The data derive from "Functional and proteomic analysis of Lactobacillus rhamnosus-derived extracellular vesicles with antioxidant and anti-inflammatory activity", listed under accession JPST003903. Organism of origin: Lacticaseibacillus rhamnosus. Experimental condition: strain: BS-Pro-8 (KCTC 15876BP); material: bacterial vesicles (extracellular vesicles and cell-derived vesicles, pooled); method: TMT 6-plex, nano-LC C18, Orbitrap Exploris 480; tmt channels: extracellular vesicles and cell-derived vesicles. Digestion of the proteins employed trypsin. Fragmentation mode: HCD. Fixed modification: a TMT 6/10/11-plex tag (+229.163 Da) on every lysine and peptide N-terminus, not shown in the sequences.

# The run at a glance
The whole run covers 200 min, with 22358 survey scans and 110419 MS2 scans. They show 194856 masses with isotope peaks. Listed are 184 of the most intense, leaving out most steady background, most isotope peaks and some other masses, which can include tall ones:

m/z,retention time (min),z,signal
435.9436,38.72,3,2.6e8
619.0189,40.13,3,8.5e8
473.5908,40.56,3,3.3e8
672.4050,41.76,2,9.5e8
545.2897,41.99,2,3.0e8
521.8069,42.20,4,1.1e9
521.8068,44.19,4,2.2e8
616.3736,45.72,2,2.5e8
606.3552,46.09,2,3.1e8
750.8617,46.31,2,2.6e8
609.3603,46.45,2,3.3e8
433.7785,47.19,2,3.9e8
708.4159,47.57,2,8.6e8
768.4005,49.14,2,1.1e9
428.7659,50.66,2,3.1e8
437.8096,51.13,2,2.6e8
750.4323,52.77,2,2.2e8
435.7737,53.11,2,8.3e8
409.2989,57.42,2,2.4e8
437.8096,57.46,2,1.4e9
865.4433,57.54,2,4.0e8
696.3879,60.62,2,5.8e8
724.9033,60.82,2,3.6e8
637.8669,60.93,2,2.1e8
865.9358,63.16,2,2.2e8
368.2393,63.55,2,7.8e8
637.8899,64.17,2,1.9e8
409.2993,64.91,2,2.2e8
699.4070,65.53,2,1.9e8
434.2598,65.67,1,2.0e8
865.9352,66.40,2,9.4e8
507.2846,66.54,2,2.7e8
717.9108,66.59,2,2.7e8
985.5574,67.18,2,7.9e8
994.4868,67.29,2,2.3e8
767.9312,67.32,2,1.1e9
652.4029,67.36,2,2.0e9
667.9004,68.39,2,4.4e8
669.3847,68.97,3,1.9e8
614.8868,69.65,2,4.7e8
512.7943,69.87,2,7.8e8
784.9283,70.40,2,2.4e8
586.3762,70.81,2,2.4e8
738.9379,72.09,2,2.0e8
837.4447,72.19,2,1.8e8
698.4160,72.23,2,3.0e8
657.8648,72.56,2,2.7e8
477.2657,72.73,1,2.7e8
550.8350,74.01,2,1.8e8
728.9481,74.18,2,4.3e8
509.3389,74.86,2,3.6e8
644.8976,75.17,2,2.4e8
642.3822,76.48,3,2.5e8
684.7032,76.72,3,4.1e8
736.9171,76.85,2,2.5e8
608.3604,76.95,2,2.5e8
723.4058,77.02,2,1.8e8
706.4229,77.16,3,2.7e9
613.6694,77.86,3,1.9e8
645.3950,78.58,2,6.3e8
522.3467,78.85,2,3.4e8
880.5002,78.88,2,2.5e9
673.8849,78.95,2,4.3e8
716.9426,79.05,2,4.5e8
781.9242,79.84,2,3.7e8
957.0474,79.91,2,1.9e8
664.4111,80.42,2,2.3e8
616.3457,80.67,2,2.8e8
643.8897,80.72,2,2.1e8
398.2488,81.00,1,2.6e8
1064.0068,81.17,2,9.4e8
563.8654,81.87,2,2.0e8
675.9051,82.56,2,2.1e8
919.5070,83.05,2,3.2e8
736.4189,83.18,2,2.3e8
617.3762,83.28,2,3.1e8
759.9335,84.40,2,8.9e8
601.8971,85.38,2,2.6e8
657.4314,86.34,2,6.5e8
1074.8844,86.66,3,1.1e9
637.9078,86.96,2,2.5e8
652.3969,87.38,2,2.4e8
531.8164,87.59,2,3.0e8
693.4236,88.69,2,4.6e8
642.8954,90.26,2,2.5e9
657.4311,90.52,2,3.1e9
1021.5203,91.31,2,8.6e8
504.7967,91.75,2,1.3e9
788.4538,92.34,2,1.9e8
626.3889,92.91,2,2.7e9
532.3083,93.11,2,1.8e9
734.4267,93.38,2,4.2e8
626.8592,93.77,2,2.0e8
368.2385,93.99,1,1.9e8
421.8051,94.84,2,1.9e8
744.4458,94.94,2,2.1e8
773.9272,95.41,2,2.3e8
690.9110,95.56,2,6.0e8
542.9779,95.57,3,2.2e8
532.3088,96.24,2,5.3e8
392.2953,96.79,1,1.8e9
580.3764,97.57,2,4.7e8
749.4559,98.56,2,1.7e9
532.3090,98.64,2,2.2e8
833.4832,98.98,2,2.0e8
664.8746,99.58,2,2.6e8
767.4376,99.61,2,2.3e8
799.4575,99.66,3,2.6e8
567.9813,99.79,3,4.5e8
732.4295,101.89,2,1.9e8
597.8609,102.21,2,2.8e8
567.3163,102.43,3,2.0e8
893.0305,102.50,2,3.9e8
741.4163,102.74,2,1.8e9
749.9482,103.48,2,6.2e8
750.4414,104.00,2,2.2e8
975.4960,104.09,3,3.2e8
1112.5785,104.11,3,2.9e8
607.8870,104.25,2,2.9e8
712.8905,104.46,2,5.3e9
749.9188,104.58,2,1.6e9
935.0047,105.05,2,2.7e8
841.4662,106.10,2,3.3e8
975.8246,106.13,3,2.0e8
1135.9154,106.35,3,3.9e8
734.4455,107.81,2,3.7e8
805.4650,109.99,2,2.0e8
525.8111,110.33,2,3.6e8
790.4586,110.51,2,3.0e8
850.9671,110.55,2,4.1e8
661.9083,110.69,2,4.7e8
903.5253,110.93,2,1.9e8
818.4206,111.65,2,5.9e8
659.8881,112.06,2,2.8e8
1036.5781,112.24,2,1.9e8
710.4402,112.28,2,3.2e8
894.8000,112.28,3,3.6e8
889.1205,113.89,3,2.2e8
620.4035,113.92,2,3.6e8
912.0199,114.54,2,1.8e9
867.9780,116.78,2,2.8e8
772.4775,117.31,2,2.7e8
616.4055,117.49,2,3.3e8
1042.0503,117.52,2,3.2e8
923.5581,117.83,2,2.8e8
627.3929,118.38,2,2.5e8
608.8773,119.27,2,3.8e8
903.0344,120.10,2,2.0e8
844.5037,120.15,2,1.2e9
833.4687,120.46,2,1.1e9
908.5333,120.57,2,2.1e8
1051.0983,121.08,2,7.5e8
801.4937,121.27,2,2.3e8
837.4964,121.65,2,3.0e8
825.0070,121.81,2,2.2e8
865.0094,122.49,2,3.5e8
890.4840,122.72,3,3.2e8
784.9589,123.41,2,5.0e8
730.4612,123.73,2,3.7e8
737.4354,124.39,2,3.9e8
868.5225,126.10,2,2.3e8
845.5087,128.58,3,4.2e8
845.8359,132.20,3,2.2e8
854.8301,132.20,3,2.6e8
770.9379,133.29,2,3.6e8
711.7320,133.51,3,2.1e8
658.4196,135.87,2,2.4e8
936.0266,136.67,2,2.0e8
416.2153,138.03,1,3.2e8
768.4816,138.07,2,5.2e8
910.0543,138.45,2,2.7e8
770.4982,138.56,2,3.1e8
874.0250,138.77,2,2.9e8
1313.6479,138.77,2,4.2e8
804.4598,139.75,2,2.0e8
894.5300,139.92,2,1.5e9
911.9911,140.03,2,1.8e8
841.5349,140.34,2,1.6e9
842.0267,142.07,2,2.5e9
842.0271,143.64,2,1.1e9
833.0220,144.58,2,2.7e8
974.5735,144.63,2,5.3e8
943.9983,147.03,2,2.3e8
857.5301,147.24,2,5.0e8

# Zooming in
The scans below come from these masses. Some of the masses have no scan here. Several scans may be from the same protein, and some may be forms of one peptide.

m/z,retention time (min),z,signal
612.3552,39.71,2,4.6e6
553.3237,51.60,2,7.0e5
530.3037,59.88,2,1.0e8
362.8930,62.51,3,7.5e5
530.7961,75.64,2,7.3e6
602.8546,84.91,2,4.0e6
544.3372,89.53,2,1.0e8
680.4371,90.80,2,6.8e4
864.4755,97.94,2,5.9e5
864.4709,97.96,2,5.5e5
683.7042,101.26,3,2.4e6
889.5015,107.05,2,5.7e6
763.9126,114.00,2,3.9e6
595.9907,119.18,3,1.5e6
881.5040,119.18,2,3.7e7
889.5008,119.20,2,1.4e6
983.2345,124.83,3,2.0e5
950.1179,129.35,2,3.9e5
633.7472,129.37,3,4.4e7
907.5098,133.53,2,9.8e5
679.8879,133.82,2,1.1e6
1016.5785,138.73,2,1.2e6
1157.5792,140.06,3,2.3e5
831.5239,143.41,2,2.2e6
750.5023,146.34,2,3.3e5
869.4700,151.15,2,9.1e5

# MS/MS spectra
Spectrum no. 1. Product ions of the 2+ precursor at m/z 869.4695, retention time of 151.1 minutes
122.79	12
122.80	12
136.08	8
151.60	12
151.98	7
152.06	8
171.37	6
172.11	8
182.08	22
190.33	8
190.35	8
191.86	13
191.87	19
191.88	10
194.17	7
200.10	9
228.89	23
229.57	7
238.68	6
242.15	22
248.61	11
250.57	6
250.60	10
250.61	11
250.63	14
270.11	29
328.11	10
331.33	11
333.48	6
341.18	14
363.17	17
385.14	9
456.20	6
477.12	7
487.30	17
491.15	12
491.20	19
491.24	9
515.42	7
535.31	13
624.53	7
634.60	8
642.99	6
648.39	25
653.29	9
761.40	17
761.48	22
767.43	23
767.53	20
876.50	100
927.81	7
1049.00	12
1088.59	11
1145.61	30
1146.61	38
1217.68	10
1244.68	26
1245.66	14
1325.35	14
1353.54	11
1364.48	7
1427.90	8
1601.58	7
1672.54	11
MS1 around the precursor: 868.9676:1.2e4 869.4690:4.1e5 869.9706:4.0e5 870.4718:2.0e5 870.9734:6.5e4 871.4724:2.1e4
Peptide matches:
* GTFIIDPDGVIQAY, probability 99%
Source protein: Alkyl hydroperoxide reductase C (BWR10_11970, A0AAX0K104)
Fragment annotation:
182.08 → y1 +Y
535.31 → b3 +GTF
648.39 → b4 +I
761.48 → b5 +I
876.50 → b6 +D
1088.59 → b8 +PD
1145.61 → b9 +G
1244.68 → b10 +V
363.17 → y3-18
270.11 → internal PDG
328.11 → internal DPD
385.14 → internal DPDG
136.08 → immonium Y
1146.61 → b9 M+1

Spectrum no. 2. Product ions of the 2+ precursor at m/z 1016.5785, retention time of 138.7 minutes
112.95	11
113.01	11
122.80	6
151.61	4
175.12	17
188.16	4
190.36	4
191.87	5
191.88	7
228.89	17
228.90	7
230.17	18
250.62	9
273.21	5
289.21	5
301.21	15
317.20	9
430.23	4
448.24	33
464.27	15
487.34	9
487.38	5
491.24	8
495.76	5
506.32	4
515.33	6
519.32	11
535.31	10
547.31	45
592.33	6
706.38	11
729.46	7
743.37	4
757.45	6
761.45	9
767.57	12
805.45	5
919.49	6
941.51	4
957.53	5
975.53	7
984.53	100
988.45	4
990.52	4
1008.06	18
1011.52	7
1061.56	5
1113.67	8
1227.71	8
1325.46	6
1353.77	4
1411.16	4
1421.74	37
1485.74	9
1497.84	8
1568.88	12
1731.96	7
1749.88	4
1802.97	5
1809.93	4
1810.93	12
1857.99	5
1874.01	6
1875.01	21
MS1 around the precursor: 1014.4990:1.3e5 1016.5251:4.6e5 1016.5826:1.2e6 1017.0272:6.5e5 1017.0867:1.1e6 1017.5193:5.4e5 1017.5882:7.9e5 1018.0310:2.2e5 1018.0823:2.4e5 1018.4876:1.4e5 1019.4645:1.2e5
Peptide matches:
* AYAGNVNAAIETIGIVAR, probability 99%
Source protein: YigZ family protein (CYJ91_04735, A0AAP8J3G6)
Fragment annotation:
175.12 → y1 +R
515.33 → y5
729.46 → y7 +TI
1113.67 → y11
1227.71 → y12 +N
1497.84 → y15 +GNV
1568.88 → y16 +A
1731.96 → y17 +Y
301.21 → b1 +A
464.27 → b2 +Y
535.31 → b3 +A
592.33 → b4 +G
706.38 → b5 +N
805.45 → b6 +V
919.49 → b7 +N
990.52 → b8 +A
1061.56 → b9 +A
273.21 → a1
1008.06 → precursor-17^2
230.17 → tag ion

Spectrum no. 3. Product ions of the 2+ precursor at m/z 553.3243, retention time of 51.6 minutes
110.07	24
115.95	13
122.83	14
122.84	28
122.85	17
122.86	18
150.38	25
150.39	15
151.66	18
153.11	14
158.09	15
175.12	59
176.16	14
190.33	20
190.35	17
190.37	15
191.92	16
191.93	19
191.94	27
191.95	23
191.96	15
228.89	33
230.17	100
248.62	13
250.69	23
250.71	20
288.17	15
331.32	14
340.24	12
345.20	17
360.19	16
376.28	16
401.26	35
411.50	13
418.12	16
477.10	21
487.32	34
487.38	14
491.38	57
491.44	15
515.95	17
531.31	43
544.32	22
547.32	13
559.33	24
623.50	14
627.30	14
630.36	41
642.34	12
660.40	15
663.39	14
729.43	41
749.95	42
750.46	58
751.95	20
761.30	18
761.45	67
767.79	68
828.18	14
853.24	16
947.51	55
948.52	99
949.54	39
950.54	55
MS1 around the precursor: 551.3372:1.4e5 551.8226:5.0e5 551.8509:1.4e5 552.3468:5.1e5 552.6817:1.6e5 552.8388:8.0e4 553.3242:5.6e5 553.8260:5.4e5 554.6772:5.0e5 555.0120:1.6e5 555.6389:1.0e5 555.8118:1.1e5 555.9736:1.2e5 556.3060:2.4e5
Peptide matches:
* DTLAVTTR, probability 99%
Source protein: YigZ family protein (CYJ91_04735, A0AAP8J3G6)
Fragment annotation:
175.12 → y1 +R
547.32 → y5
660.40 → y6 +L
761.45 → y7 +T
345.20 → b1 +D
559.33 → b3 +TL
630.36 → b4 +A
729.43 → b5 +V
158.09 → y1-17
360.19 → y3-17
544.32 → precursor-18^2
230.17 → tag ion

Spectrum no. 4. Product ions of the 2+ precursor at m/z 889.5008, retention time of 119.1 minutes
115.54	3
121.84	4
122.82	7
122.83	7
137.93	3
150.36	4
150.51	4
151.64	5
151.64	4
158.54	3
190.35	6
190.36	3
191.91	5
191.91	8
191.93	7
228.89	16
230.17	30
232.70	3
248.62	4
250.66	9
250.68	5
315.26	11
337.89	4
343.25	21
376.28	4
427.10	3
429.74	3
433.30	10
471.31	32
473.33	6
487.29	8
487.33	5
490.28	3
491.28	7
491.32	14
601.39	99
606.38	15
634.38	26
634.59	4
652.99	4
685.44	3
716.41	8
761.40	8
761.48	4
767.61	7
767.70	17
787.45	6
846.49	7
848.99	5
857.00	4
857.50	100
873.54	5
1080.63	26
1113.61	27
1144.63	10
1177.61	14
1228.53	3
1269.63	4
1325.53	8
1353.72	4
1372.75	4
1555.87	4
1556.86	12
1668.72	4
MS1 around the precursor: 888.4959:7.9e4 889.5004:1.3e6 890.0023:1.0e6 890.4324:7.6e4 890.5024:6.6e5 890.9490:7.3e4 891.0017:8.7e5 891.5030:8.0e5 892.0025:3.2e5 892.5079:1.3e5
Peptide matches:
* IQYPM[Oxidation]LADPAGK, probability 99%
Source protein: Alkyl hydroperoxide reductase C (BWR10_11970, A0AAX0K104)
Fragment annotation:
376.28 → y1 +K
433.30 → y2 +G
601.39 → y4 +PA
716.41 → y5 +D
787.45 → y6 +A
1144.63 → y9 +PM[Oxidation]L
343.25 → b1 +I
471.31 → b2 +Q
634.38 → b3 +Y
1177.61 → b8
1080.63 → y9-64
1113.61 → b8-64
315.26 → a1
606.38 → a3
857.50 → precursor-64^2
230.17 → tag ion

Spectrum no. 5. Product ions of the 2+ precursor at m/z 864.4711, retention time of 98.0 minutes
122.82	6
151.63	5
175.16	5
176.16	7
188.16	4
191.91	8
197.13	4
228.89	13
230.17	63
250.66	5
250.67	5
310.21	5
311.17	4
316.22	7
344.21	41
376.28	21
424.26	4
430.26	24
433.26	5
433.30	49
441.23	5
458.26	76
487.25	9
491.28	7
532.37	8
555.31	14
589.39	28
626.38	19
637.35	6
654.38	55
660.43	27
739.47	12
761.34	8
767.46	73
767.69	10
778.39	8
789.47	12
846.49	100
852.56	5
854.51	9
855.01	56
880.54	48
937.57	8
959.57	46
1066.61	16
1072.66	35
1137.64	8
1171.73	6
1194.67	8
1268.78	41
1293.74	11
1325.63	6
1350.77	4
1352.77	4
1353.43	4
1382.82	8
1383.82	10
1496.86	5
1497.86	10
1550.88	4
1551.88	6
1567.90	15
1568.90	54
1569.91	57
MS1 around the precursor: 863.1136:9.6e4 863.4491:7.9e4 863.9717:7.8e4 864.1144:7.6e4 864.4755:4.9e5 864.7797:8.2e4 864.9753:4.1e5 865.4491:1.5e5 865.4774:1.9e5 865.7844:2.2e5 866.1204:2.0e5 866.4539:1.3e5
Peptide matches:
* GSFAADAPTASFK, probability 60%
Source protein: Uncharacterized protein (BWR10_00550, A0AAX0K4K7), if the peptide is right
Fragment annotation:
376.28 → y1 +K
778.39 → b6
230.17 → tag ion

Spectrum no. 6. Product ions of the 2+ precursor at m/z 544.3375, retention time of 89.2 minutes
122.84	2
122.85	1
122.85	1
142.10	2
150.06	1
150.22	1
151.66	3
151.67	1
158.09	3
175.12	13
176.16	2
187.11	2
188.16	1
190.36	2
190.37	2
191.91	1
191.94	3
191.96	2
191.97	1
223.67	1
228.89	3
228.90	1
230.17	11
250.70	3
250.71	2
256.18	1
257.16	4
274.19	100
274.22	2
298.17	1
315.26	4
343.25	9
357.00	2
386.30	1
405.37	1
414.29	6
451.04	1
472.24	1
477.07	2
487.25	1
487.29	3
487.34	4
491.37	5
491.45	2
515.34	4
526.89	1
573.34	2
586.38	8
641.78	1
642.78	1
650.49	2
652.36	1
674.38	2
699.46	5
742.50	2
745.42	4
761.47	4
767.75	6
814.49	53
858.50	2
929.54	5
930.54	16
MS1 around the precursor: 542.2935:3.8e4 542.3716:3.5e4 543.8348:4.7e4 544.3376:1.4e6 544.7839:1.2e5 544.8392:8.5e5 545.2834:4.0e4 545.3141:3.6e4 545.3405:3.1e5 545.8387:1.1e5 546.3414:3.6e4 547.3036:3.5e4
Peptide matches:
* LATALDVR, probability 95%
Source protein: Alkyl hydroperoxide reductase C (BWR10_11970, A0AAX0K104)
Fragment annotation:
175.12 → y1 +R
274.19 → y2 +V
573.34 → y5 +ALD
674.38 → y6 +T
745.42 → y7 +A
343.25 → b1 +L
414.29 → b2 +A
515.34 → b3 +T
586.38 → b4 +A
699.46 → b5 +L
814.49 → b6 +D
158.09 → y1-17
256.18 → y2-18
257.16 → y2-17
315.26 → a1
386.30 → a2
230.17 → tag ion

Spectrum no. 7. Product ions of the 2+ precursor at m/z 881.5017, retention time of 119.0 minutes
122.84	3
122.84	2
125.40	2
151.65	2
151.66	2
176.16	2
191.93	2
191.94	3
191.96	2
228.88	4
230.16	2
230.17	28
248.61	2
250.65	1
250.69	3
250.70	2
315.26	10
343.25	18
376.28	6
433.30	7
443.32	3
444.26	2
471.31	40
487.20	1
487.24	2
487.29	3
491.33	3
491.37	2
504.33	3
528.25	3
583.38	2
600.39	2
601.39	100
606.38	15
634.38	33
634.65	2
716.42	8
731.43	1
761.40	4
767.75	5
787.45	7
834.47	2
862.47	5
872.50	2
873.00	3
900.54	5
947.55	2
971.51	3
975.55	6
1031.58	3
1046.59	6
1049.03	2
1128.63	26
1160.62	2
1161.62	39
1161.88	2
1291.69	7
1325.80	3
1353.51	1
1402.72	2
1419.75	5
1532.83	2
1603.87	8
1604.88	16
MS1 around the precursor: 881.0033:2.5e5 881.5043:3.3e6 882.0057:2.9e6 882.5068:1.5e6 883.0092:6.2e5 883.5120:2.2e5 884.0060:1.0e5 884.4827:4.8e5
Relative to scan 4, this peptide measures about 16.00 Da lighter. Shared peaks include scan 4's b1, b2, b3, y1, y2, y4, y5 and y6. Moved by the same mass: that scan's b8 to 1161.62, y9 to 1128.63.
Peptide matches:
* IQYPMLADPAGK, probability 99%
Source protein: Alkyl hydroperoxide reductase C (BWR10_11970, A0AAX0K104)
Fragment annotation:
376.28 → y1 +K
433.30 → y2 +G
504.33 → y3 +A
601.39 → y4 +P
716.42 → y5 +D
787.45 → y6 +A
900.54 → y7 +L
1031.58 → y8 +M
1128.63 → y9 +P
1291.69 → y10 +Y
1419.75 → y11 +Q
343.25 → b1 +I
471.31 → b2 +Q
634.38 → b3 +Y
731.43 → b4 +P
862.47 → b5 +M
975.55 → b6 +L
1046.59 → b7 +A
1161.62 → b8 +D
583.38 → y4-18
1402.72 → y11-17
315.26 → a1
443.32 → a2
606.38 → a3
834.47 → a5
947.55 → a6
872.50 → precursor-18^2
873.00 → precursor-17^2
528.25 → internal PMLAD
230.17 → tag ion

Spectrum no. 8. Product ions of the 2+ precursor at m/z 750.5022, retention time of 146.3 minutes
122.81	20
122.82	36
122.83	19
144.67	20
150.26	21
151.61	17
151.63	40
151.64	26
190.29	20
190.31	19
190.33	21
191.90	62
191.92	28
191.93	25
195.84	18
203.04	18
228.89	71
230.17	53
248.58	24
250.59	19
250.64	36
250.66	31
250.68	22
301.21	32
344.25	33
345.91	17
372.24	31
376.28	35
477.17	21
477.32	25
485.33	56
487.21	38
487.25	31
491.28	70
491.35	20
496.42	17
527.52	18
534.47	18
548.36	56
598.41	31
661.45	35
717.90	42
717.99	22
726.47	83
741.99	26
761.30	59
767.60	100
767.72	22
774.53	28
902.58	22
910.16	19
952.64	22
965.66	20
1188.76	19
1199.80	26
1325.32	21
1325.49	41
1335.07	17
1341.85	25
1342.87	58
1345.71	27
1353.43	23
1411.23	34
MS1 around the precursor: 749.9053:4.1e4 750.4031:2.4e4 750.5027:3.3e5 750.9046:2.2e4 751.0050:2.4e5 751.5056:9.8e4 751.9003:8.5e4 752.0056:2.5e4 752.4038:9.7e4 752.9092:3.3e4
Peptide matches:
* AALLQILATK, probability 99%
Source protein: TetR/AcrR family transcriptional regulator (HWN39_05525, A0A179Z5V6)
Fragment annotation:
376.28 → y1 +K
477.32 → y2 +T
548.36 → y3 +A
661.45 → y4 +L
774.53 → y5 +I
1199.80 → y9
301.21 → b1 +A
372.24 → b2 +A
485.33 → b3 +L
598.41 → b4 +L
726.47 → b5 +Q
952.64 → b7 +IL
344.25 → a2
741.99 → precursor-17^2
230.17 → tag ion

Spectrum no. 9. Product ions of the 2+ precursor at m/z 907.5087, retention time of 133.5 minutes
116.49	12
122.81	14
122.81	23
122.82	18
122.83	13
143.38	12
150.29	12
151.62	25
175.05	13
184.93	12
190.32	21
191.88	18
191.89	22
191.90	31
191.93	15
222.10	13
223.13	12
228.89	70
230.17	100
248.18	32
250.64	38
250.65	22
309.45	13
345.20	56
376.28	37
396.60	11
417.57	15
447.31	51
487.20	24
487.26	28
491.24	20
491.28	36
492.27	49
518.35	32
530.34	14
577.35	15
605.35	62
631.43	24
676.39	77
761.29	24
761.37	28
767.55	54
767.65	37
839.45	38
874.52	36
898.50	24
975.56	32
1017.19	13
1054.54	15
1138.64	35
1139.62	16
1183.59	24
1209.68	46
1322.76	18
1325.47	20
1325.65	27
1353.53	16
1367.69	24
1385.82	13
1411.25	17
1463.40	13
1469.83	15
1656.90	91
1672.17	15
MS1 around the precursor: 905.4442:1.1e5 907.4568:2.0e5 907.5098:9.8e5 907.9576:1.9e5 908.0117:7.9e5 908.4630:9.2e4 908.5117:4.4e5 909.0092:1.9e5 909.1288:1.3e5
Peptide matches:
* DFLAYTNELAAK, probability 99%
Source protein: Exodeoxyribonuclease (exoA, A0A6N3APJ3)
Fragment annotation:
376.28 → y1 +K
447.31 → y2 +A
518.35 → y3 +A
631.43 → y4 +L
874.52 → y6 +NE
975.56 → y7 +T
1138.64 → y8 +Y
1209.68 → y9 +A
1322.76 → y10 +L
1469.83 → y11 +F
345.20 → b1 +D
492.27 → b2 +F
605.35 → b3 +L
676.39 → b4 +A
839.45 → b5 +Y
1054.54 → b7 +TN
1183.59 → b8 +E
1367.69 → b10 +LA
577.35 → a3
898.50 → precursor-18^2
230.17 → tag ion

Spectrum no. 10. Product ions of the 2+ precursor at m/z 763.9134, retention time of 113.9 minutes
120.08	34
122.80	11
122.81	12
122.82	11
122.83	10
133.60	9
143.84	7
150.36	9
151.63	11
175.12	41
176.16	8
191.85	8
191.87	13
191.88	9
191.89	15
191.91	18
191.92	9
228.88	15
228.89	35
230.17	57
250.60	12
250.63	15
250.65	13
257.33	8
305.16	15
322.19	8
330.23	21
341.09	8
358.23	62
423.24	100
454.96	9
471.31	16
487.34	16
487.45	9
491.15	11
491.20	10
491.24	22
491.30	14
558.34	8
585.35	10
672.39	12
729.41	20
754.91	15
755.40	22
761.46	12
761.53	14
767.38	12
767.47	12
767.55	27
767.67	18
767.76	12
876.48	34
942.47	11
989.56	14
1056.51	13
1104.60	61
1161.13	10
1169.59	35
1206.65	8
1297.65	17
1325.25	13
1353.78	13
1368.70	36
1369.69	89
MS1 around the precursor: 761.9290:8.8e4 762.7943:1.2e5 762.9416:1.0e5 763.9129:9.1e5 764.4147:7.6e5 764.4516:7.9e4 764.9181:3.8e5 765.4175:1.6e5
Peptide matches:
* QLNSGFIDTFR, probability 99%
Source protein: Exodeoxyribonuclease (exoA, A0A6N3APJ3)
Fragment annotation:
175.12 → y1 +R
322.19 → y2 +F
423.24 → y3 +T
942.47 → y8
1056.51 → y9 +N
1169.59 → y10 +L
358.23 → b1 +Q
471.31 → b2 +L
585.35 → b3 +N
672.39 → b4 +S
729.41 → b5 +G
876.48 → b6 +F
989.56 → b7 +I
1104.60 → b8 +D
305.16 → y2-17
330.23 → a1
754.91 → precursor-18^2
755.40 → precursor-17^2
120.08 → immonium F
230.17 → tag ion

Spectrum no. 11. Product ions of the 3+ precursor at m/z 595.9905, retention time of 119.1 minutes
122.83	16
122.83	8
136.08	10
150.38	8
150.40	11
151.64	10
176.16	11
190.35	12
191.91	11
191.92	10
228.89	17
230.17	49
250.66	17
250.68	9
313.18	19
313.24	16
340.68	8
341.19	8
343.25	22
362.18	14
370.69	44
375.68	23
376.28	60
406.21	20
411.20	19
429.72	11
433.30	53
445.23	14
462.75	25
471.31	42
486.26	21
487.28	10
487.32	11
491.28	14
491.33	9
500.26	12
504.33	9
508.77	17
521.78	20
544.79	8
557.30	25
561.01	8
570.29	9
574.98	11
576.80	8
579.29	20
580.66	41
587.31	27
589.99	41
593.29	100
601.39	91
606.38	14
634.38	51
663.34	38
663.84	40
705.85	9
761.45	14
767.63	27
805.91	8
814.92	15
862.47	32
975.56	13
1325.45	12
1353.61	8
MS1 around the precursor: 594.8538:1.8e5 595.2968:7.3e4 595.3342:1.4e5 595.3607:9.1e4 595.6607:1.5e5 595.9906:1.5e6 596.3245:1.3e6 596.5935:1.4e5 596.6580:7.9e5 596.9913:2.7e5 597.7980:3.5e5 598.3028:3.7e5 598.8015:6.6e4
Relative to scan 7, this peptide measures about 23.96 Da heavier. The peaks in common include that scan's b2, b3, b5, b6, y1, y2, y3 and y4.
Peptide matches:
* IQYPMLADPAGK, carrying an aluminium ion in place of three protons (+23.958 Da) at an undetermined site, probability 90%
Source protein: Alkyl hydroperoxide reductase C (BWR10_11970, A0AAX0K104)
Fragment annotation:
376.28 → y1 +K
433.30 → y2 +G
504.33 → y3 +A
601.39 → y4 +P
370.69 → y5^2 +D[Cation:Al]
406.21 → y6^2 +A
462.75 → y7^2 +L
576.80 → y9^2 +PM
343.25 → b1 +I
471.31 → b2 +Q
634.38 → b3 +Y
862.47 → b5 +PM
975.56 → b6 +L
362.18 → y5-17^2
606.38 → a3
589.99 → precursor-18^3
136.08 → immonium Y
230.17 → tag ion

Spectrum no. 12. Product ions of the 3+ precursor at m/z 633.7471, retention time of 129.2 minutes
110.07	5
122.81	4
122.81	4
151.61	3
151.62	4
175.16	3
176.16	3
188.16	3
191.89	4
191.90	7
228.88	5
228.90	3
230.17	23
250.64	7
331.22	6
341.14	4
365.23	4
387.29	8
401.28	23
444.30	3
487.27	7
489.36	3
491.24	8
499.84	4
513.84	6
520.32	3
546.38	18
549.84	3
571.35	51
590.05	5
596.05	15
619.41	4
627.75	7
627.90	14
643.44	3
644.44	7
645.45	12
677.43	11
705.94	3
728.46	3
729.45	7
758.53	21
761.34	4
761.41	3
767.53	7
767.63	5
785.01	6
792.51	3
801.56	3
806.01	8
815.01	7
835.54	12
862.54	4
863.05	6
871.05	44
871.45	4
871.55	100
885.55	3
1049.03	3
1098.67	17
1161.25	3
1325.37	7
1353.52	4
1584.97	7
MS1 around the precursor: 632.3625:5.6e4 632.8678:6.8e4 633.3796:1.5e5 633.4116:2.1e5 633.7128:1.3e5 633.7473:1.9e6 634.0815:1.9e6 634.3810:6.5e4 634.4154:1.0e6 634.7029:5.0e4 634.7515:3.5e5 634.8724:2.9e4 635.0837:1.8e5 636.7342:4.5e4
Peptide matches:
* TLKPGADLVGKL, probability 99%
Source protein: Alkyl hydroperoxide reductase C (BWR10_11970, A0AAX0K104)
Fragment annotation:
489.36 → y2 +KL
546.38 → y3 +G
645.45 → y4 +V
758.53 → y5 +L
1098.67 → y9
549.84 → y9^2
728.46 → y10^2 +K
785.01 → y11^2 +L
331.22 → b1 +T
444.30 → b2 +L
801.56 → b3 +K
401.28 → b3^2
513.84 → b6^2 +PGA
571.35 → b7^2 +D
627.90 → b8^2 +L
677.43 → b9^2 +V
705.94 → b10^2 +G
627.75 → precursor-18^3
230.17 → tag ion

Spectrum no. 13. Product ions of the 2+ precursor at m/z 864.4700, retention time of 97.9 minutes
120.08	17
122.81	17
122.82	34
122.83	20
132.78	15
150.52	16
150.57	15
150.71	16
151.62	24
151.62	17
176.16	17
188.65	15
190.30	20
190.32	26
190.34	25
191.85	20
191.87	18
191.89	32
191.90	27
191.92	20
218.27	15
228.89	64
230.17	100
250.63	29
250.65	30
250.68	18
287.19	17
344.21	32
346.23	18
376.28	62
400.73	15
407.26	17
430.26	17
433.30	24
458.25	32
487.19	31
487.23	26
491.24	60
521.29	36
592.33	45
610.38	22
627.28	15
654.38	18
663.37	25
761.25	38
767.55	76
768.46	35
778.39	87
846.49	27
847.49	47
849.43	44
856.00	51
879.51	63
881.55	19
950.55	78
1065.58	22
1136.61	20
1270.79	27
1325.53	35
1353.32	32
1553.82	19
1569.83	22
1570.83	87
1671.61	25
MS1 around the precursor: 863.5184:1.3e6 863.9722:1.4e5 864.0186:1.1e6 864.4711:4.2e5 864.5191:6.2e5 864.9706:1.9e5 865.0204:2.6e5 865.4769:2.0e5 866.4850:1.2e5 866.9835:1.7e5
Peptide matches:
* GSFAADAPTASFK, probability 99%
Source protein: Uncharacterized protein (BWR10_00550, A0AAX0K4K7)
Fragment annotation:
376.28 → y1 +K
610.38 → y3 +SF
879.51 → y6 +PTA
950.55 → y7 +A
1065.58 → y8 +D
1136.61 → y9 +A
287.19 → b1 +G
521.29 → b3 +SF
592.33 → b4 +A
663.37 → b5 +A
778.39 → b6 +D
849.43 → b7 +A
346.23 → a2
120.08 → immonium F
230.17 → tag ion

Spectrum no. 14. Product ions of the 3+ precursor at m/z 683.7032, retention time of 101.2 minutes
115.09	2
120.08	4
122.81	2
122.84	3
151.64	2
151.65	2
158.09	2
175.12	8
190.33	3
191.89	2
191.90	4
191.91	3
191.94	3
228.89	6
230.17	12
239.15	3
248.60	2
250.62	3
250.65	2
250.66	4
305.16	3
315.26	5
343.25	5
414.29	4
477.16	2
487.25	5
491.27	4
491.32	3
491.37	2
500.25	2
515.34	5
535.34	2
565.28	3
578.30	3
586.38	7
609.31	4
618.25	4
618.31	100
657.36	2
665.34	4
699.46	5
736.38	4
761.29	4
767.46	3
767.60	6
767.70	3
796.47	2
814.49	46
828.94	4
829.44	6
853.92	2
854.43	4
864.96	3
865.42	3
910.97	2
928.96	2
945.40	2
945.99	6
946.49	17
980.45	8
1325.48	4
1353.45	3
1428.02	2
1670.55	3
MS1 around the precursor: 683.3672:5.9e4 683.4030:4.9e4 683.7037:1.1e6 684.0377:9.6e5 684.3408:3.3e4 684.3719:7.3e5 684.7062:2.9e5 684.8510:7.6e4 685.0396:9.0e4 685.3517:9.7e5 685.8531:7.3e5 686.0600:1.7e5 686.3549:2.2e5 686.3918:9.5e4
Against scan 6, this peptide measures about 961.43 Da heavier. Shared peaks include scan 6's b1, b2, b3, b4, b5, b6 and y1.
Peptide matches:
* LATALDVRDEASGQAFR, probability 99%
Source protein: a variant or close relative of Alkyl hydroperoxide reductase C (BWR10_11970, A0AAX0K104)
Fragment annotation:
175.12 → y1 +R
578.30 → y5
665.34 → y6 +S
736.38 → y7 +A
865.42 → y8 +E
980.45 → y9 +D
618.31 → y11^2 +VR
853.92 → y16^2
343.25 → b1 +L
414.29 → b2 +A
515.34 → b3 +T
586.38 → b4 +A
699.46 → b5 +L
814.49 → b6 +D
535.34 → b8^2 +VR
657.36 → b10^2 +DE
828.94 → b14^2
158.09 → y1-17
305.16 → y2-17
609.31 → y11-18^2
796.47 → b6-18
315.26 → a1
500.25 → internal VRDE
120.08 → immonium F
230.17 → tag ion
829.44 → b14^2 M+1

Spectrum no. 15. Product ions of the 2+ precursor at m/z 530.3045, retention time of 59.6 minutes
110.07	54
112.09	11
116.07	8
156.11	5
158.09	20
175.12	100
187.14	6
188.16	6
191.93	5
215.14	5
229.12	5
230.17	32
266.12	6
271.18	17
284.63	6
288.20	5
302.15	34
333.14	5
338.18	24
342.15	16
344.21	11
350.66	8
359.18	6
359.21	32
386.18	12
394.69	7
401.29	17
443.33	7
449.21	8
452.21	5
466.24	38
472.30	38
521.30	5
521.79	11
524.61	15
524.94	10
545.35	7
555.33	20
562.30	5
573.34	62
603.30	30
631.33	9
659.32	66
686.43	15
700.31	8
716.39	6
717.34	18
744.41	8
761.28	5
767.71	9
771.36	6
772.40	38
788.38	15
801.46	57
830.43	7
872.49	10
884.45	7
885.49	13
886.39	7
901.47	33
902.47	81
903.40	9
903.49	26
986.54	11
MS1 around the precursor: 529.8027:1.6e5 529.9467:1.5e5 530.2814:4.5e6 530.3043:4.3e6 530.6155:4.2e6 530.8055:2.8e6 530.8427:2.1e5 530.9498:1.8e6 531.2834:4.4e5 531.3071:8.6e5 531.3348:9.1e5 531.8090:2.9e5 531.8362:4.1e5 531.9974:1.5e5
Peptide matches:
* NADEILR, probability 70%
* NADELLR, probability 5%
Source protein: Alkyl hydroperoxide reductase C (BWR10_11970, A0AAX0K104), if the peptide is right
Fragment annotation (first sequence):
175.12 → y1 +R
288.20 → y2 +L
401.29 → y3 +I
716.39 → y6 +ADE
344.21 → b1 +N
659.32 → b4 +ADE
772.40 → b5 +I
885.49 → b6 +L
158.09 → y1-17
271.18 → y2-17
631.33 → a4
744.41 → a5
521.30 → precursor-18^2
521.79 → precursor-17^2
112.09 → immonium R-17
230.17 → tag ion
Probably mixed in: ELTLDANHQYR/3 at m/z 530.28, with y2 338.18, y3 466.24, b2 472.30, b3 573.34, y4 603.30, b4 686.43, y5 717.34, y6 788.38, b5 801.46, b6 872.49, b7 986.54

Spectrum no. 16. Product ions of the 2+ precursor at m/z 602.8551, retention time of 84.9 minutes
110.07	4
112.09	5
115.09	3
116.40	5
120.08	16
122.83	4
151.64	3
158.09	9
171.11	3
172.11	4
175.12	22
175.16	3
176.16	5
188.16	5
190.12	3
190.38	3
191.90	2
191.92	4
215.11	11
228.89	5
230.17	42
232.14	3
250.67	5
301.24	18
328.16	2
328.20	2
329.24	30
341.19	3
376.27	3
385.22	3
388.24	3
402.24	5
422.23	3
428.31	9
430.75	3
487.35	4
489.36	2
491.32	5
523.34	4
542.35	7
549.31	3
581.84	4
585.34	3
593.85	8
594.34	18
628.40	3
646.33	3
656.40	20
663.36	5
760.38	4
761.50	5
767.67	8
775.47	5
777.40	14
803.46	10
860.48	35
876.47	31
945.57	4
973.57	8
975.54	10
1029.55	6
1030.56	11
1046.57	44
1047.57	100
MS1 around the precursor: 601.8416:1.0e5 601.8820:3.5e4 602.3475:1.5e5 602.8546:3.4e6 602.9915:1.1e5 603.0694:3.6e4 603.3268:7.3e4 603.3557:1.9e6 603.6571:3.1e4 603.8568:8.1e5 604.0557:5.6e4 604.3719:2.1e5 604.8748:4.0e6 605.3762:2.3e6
Peptide matches:
* VVNNFGIGR, probability 99%
Source protein: Alkyl hydroperoxide reductase C (BWR10_11970, A0AAX0K104)
Fragment annotation:
175.12 → y1 +R
232.14 → y2 +G
402.24 → y4 +GI
549.31 → y5 +F
663.36 → y6 +N
777.40 → y7 +N
876.47 → y8 +V
329.24 → b1 +V
428.31 → b2 +V
542.35 → b3 +N
656.40 → b4 +N
803.46 → b5 +F
860.48 → b6 +G
973.57 → b7 +I
158.09 → y1-17
215.11 → y2-17
328.20 → y3-17
385.22 → y4-17
646.33 → y6-17
760.38 → y7-17
301.24 → a1
628.40 → a4
775.47 → a5
945.57 → a7
593.85 → precursor-18^2
594.34 → precursor-17^2
171.11 → internal GI
328.16 → internal VNN
112.09 → immonium R-17
120.08 → immonium F
230.17 → tag ion

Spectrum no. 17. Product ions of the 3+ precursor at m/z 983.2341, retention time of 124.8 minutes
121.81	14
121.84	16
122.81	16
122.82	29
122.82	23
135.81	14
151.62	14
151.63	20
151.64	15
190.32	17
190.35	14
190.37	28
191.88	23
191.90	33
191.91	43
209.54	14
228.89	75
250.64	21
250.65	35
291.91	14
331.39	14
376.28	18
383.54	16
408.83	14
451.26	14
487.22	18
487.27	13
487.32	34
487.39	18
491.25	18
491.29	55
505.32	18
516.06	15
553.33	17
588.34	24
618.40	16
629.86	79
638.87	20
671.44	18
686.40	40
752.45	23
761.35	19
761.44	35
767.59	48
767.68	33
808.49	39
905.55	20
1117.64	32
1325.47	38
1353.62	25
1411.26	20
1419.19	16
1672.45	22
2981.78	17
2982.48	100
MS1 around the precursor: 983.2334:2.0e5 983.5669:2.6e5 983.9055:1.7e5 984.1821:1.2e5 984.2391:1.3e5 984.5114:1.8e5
Peptide matches:
* VITQHPQAATIILTNPDSTVLEK, probability 90%
Source protein: TetR/AcrR family transcriptional regulator (HWN39_05525, A0A179Z5V6)
Fragment annotation:
376.28 → y1 +K
505.32 → y2 +E
618.40 → y3 +L
1117.64 → y8
671.44 → b4
808.49 → b5 +H
905.55 → b6 +P
588.34 → b9^2 +QAA
638.87 → b10^2 +T
629.86 → b10-18^2
686.40 → b11-18^2

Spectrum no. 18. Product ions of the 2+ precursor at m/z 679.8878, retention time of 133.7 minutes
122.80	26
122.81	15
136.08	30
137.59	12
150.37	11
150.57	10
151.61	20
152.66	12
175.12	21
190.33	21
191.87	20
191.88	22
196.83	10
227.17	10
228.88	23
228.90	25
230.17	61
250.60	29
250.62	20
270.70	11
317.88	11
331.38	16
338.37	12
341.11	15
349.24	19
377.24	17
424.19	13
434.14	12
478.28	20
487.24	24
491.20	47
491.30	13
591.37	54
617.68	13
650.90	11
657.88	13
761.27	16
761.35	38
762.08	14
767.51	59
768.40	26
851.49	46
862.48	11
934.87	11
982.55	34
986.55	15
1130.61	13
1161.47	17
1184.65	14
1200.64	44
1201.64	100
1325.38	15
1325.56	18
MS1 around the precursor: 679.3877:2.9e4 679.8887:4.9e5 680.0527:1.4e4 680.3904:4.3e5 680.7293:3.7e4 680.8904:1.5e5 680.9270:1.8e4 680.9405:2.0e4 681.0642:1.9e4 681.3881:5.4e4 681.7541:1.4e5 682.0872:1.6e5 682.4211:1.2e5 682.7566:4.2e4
Peptide matches:
* FTLPYYLGR, probability 50%
Source protein: 1,4-dihydroxy-2-naphthoate prenyltransferase (BWR10_11010, A0AAX0K1F0), if the peptide is right
Fragment annotation:
175.12 → y1 +R
768.40 → y6
982.55 → y8 +TL
377.24 → b1 +F
478.28 → b2 +T
591.37 → b3 +L
851.49 → b5 +PY
1184.65 → b8 +YLG
349.24 → a1
424.19 → internal PYY
136.08 → immonium Y
230.17 → tag ion

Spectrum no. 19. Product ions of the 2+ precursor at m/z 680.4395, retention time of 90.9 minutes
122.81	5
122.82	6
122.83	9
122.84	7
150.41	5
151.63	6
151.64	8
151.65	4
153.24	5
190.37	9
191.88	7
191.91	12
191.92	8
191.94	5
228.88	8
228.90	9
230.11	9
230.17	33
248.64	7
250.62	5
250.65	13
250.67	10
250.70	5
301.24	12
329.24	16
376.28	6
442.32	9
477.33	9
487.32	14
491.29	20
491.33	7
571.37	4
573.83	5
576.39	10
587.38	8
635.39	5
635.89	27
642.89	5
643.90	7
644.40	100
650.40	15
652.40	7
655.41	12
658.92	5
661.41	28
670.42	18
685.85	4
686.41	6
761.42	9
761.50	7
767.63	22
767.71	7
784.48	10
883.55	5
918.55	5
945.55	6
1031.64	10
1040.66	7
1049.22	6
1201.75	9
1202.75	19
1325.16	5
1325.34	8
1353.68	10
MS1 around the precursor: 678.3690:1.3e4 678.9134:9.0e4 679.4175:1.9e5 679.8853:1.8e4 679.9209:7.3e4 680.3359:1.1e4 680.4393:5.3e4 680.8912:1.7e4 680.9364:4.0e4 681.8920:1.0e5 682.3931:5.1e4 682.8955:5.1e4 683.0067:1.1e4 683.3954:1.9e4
Peptide matches:
* VIENVVTK, probability 90%
Source protein: TetR/AcrR family transcriptional regulator (HWN39_05525, A0A179Z5V6)
Fragment annotation:
376.28 → y1 +K
477.33 → y2 +T
576.39 → y3 +V
918.55 → y6 +ENV
1031.64 → y7 +I
329.24 → b1 +V
442.32 → b2 +I
571.37 → b3 +E
784.48 → b5 +NV
883.55 → b6 +V
301.24 → a1
230.17 → tag ion

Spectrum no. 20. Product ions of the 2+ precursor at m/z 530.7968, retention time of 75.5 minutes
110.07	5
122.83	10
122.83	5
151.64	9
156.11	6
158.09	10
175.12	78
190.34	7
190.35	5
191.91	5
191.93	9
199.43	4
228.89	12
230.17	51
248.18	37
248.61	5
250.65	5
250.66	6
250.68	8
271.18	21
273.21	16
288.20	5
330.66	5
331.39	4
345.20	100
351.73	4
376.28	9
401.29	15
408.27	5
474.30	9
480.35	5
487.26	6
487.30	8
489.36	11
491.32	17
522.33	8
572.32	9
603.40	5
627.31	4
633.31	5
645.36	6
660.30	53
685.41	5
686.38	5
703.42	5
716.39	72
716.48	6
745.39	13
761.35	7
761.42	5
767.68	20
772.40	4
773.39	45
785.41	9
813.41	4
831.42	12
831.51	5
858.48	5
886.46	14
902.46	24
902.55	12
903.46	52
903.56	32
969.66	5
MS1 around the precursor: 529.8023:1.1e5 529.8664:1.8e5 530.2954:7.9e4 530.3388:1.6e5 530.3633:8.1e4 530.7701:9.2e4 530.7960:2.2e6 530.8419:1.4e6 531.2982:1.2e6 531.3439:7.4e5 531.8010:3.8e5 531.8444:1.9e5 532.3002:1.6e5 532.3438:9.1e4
Peptide matches:
* N[Deamidated]ADEILR, probability 90%
* N[Deamidated]ADELLR, probability 5%
Source protein: Alkyl hydroperoxide reductase C (BWR10_11970, A0AAX0K104)
Fragment annotation (first sequence):
175.12 → y1 +R
288.20 → y2 +L
401.29 → y3 +I
645.36 → y5 +DE
716.39 → y6 +A
345.20 → b1 +N[Deamidated]
660.30 → b4 +ADE
773.39 → b5 +I
886.46 → b6 +L
158.09 → y1-17
271.18 → y2-17
745.39 → a5
858.48 → a6
230.17 → tag ion

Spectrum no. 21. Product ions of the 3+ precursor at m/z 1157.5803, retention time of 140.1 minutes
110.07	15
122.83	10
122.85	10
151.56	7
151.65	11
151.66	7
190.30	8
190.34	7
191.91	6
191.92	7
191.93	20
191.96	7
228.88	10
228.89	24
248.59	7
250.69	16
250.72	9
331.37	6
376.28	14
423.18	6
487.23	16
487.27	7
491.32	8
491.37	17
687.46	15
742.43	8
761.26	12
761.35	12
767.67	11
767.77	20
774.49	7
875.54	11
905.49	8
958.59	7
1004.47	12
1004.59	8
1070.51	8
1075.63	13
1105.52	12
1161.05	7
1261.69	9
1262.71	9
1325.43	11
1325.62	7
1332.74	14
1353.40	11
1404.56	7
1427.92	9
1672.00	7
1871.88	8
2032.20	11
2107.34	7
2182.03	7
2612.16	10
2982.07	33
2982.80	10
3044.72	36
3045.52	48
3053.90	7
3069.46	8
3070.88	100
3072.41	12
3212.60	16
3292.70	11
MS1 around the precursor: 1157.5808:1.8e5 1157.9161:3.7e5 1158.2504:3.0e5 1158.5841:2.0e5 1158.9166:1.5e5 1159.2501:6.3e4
Peptide matches:
* AAGAEIYSASEDTEFVHMAWAETSPTIK, probability 90%
Source protein: Alkyl hydroperoxide reductase C (BWR10_11970, A0AAX0K104)
Fragment annotation:
376.28 → y1 +K
687.46 → y4 +PTI
774.49 → y5 +S
875.54 → y6 +T
1004.59 → y7 +E
1075.63 → y8 +A
1261.69 → y9 +W
1332.74 → y10 +A
1161.05 → y18^2
742.43 → b6
905.49 → b7 +Y
1004.47 → b17^2
1105.52 → b19^2 +MA
110.07 → immonium H

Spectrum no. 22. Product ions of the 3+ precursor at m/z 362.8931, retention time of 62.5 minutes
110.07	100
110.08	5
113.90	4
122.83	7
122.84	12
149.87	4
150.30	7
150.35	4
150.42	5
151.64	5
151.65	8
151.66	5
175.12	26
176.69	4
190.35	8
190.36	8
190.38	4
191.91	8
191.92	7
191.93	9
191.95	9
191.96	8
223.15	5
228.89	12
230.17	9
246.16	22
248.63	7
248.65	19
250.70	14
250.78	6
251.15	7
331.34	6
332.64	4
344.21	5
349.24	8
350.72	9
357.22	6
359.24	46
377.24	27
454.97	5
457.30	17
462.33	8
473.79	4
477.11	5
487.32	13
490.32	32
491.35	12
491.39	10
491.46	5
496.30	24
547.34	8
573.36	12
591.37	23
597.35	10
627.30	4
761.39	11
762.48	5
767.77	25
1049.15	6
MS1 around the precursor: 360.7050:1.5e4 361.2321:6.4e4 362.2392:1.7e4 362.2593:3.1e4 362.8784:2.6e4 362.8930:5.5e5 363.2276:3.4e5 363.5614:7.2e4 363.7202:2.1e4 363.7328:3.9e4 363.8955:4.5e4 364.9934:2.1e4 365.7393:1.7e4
Peptide matches:
* FITHLAR, probability 99%
Source protein: YigZ family protein (CYJ91_04735, A0AAP8J3G6)
Fragment annotation:
175.12 → y1 +R
246.16 → y2 +A
359.24 → y3 +L
496.30 → y4 +H
248.65 → y4^2
597.35 → y5 +T
377.24 → b1 +F
490.32 → b2 +I
591.37 → b3 +T
573.36 → b3-18
349.24 → a1
462.33 → a2
223.15 → internal HL-28
251.15 → internal HL
110.07 → immonium H
230.17 → tag ion

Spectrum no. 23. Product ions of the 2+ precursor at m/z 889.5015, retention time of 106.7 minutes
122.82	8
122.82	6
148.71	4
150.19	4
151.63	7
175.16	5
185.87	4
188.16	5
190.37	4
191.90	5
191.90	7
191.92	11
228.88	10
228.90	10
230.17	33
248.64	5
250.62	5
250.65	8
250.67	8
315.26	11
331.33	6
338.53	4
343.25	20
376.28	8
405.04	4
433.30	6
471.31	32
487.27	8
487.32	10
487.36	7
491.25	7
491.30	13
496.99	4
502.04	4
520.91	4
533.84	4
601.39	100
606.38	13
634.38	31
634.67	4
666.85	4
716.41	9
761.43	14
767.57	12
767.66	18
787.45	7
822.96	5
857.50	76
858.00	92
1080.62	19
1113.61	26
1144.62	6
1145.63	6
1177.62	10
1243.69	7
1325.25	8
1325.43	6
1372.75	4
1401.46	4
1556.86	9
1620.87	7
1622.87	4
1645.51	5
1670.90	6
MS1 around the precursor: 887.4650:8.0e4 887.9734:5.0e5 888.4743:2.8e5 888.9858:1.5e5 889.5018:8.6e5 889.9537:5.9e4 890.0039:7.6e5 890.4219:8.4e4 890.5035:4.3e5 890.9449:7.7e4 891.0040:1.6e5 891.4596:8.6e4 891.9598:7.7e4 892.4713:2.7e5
Same precursor as scan 4, but 12 min earlier. Recurring here: scan 4's b3, b8, y1, y2, y4, y5, y6 and y9.
Peptide matches:
* IQYPM[Oxidation]LADPAGK, probability 99%
Source protein: Alkyl hydroperoxide reductase C (BWR10_11970, A0AAX0K104)
Fragment annotation:
376.28 → y1 +K
433.30 → y2 +G
601.39 → y4 +PA
716.41 → y5 +D
787.45 → y6 +A
1144.62 → y9 +PM[Oxidation]L
343.25 → b1 +I
471.31 → b2 +Q
634.38 → b3 +Y
1177.62 → b8
1080.62 → y9-64
1243.69 → y10-64
1113.61 → b8-64
315.26 → a1
606.38 → a3
857.50 → precursor-64^2
230.17 → tag ion
858.00 → precursor-64^2 M+1

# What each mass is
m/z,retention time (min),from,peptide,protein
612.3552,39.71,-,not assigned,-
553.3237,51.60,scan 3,DTLAVTTR,YigZ family protein (A0AAP8J3G6)
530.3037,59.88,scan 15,NADEILR (uncertain),"Alkyl hydroperoxide reductase C (A0AAX0K104), if the peptide is right"
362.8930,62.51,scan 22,FITHLAR,YigZ family protein (A0AAP8J3G6)
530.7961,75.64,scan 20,N[Deamidated]ADEILR,Alkyl hydroperoxide reductase C (A0AAX0K104)
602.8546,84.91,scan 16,VVNNFGIGR,Alkyl hydroperoxide reductase C (A0AAX0K104)
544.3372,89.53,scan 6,LATALDVR,Alkyl hydroperoxide reductase C (A0AAX0K104)
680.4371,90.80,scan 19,VIENVVTK,TetR/AcrR family transcriptional regulator (A0A179Z5V6)
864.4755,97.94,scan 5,GSFAADAPTASFK (uncertain),"Uncharacterized protein (A0AAX0K4K7), if the peptide is right"
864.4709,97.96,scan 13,GSFAADAPTASFK,Uncharacterized protein (A0AAX0K4K7)
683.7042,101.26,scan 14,LATALDVRDEASGQAFR,a variant or close relative of Alkyl hydroperoxide reductase C (A0AAX0K104)
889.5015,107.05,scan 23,IQYPM[Oxidation]LADPAGK,Alkyl hydroperoxide reductase C (A0AAX0K104)
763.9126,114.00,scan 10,QLNSGFIDTFR,exoA
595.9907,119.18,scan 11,"IQYPMLADPAGK plus an aluminium ion in place of three protons (+23.958 Da), site not determined",Alkyl hydroperoxide reductase C (A0AAX0K104)
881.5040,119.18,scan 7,IQYPMLADPAGK,Alkyl hydroperoxide reductase C (A0AAX0K104)
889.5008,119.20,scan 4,IQYPM[Oxidation]LADPAGK,Alkyl hydroperoxide reductase C (A0AAX0K104)
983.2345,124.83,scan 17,VITQHPQAATIILTNPDSTVLEK,TetR/AcrR family transcriptional regulator (A0A179Z5V6)
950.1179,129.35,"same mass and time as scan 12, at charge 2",TLKPGADLVGKL,Alkyl hydroperoxide reductase C (A0AAX0K104)
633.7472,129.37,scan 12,TLKPGADLVGKL,Alkyl hydroperoxide reductase C (A0AAX0K104)
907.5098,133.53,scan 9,DFLAYTNELAAK,exoA
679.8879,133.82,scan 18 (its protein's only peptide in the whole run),FTLPYYLGR (only a guess),"1,4-dihydroxy-2-naphthoate prenyltransferase (A0AAX0K1F0), if the peptide is right (rests on one peptide)"
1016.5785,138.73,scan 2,AYAGNVNAAIETIGIVAR,YigZ family protein (A0AAP8J3G6)
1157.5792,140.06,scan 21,AAGAEIYSASEDTEFVHMAWAETSPTIK,Alkyl hydroperoxide reductase C (A0AAX0K104)
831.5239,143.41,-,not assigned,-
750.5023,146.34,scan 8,AALLQILATK,TetR/AcrR family transcriptional regulator (A0A179Z5V6)
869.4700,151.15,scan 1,GTFIIDPDGVIQAY,Alkyl hydroperoxide reductase C (A0AAX0K104)

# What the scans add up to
- Scans 1, 4, 6, 7, 11, 12, 14, 16, 20, 21 and 23: 8 peptides of Alkyl hydroperoxide reductase C (BWR10_11970, A0AAX0K104) or of its close relatives. Scan 15 may belong here too.
- Scans 2, 3 and 22: 3 peptides of YigZ family protein (CYJ91_04735, A0AAP8J3G6). These scans cover residues 23-29, 93-100 and 115-132 of its 218 residues.
- Scans 8, 17 and 19: 3 peptides of TetR/AcrR family transcriptional regulator (HWN39_05525, A0A179Z5V6). These scans cover residues 19-28, 92-114 and 172-179 of its 183 residues.
- Scans 9 and 10: 2 peptides of Exodeoxyribonuclease (exoA, A0A6N3APJ3). These scans cover residues 126-137 and 178-188 of its 253 residues.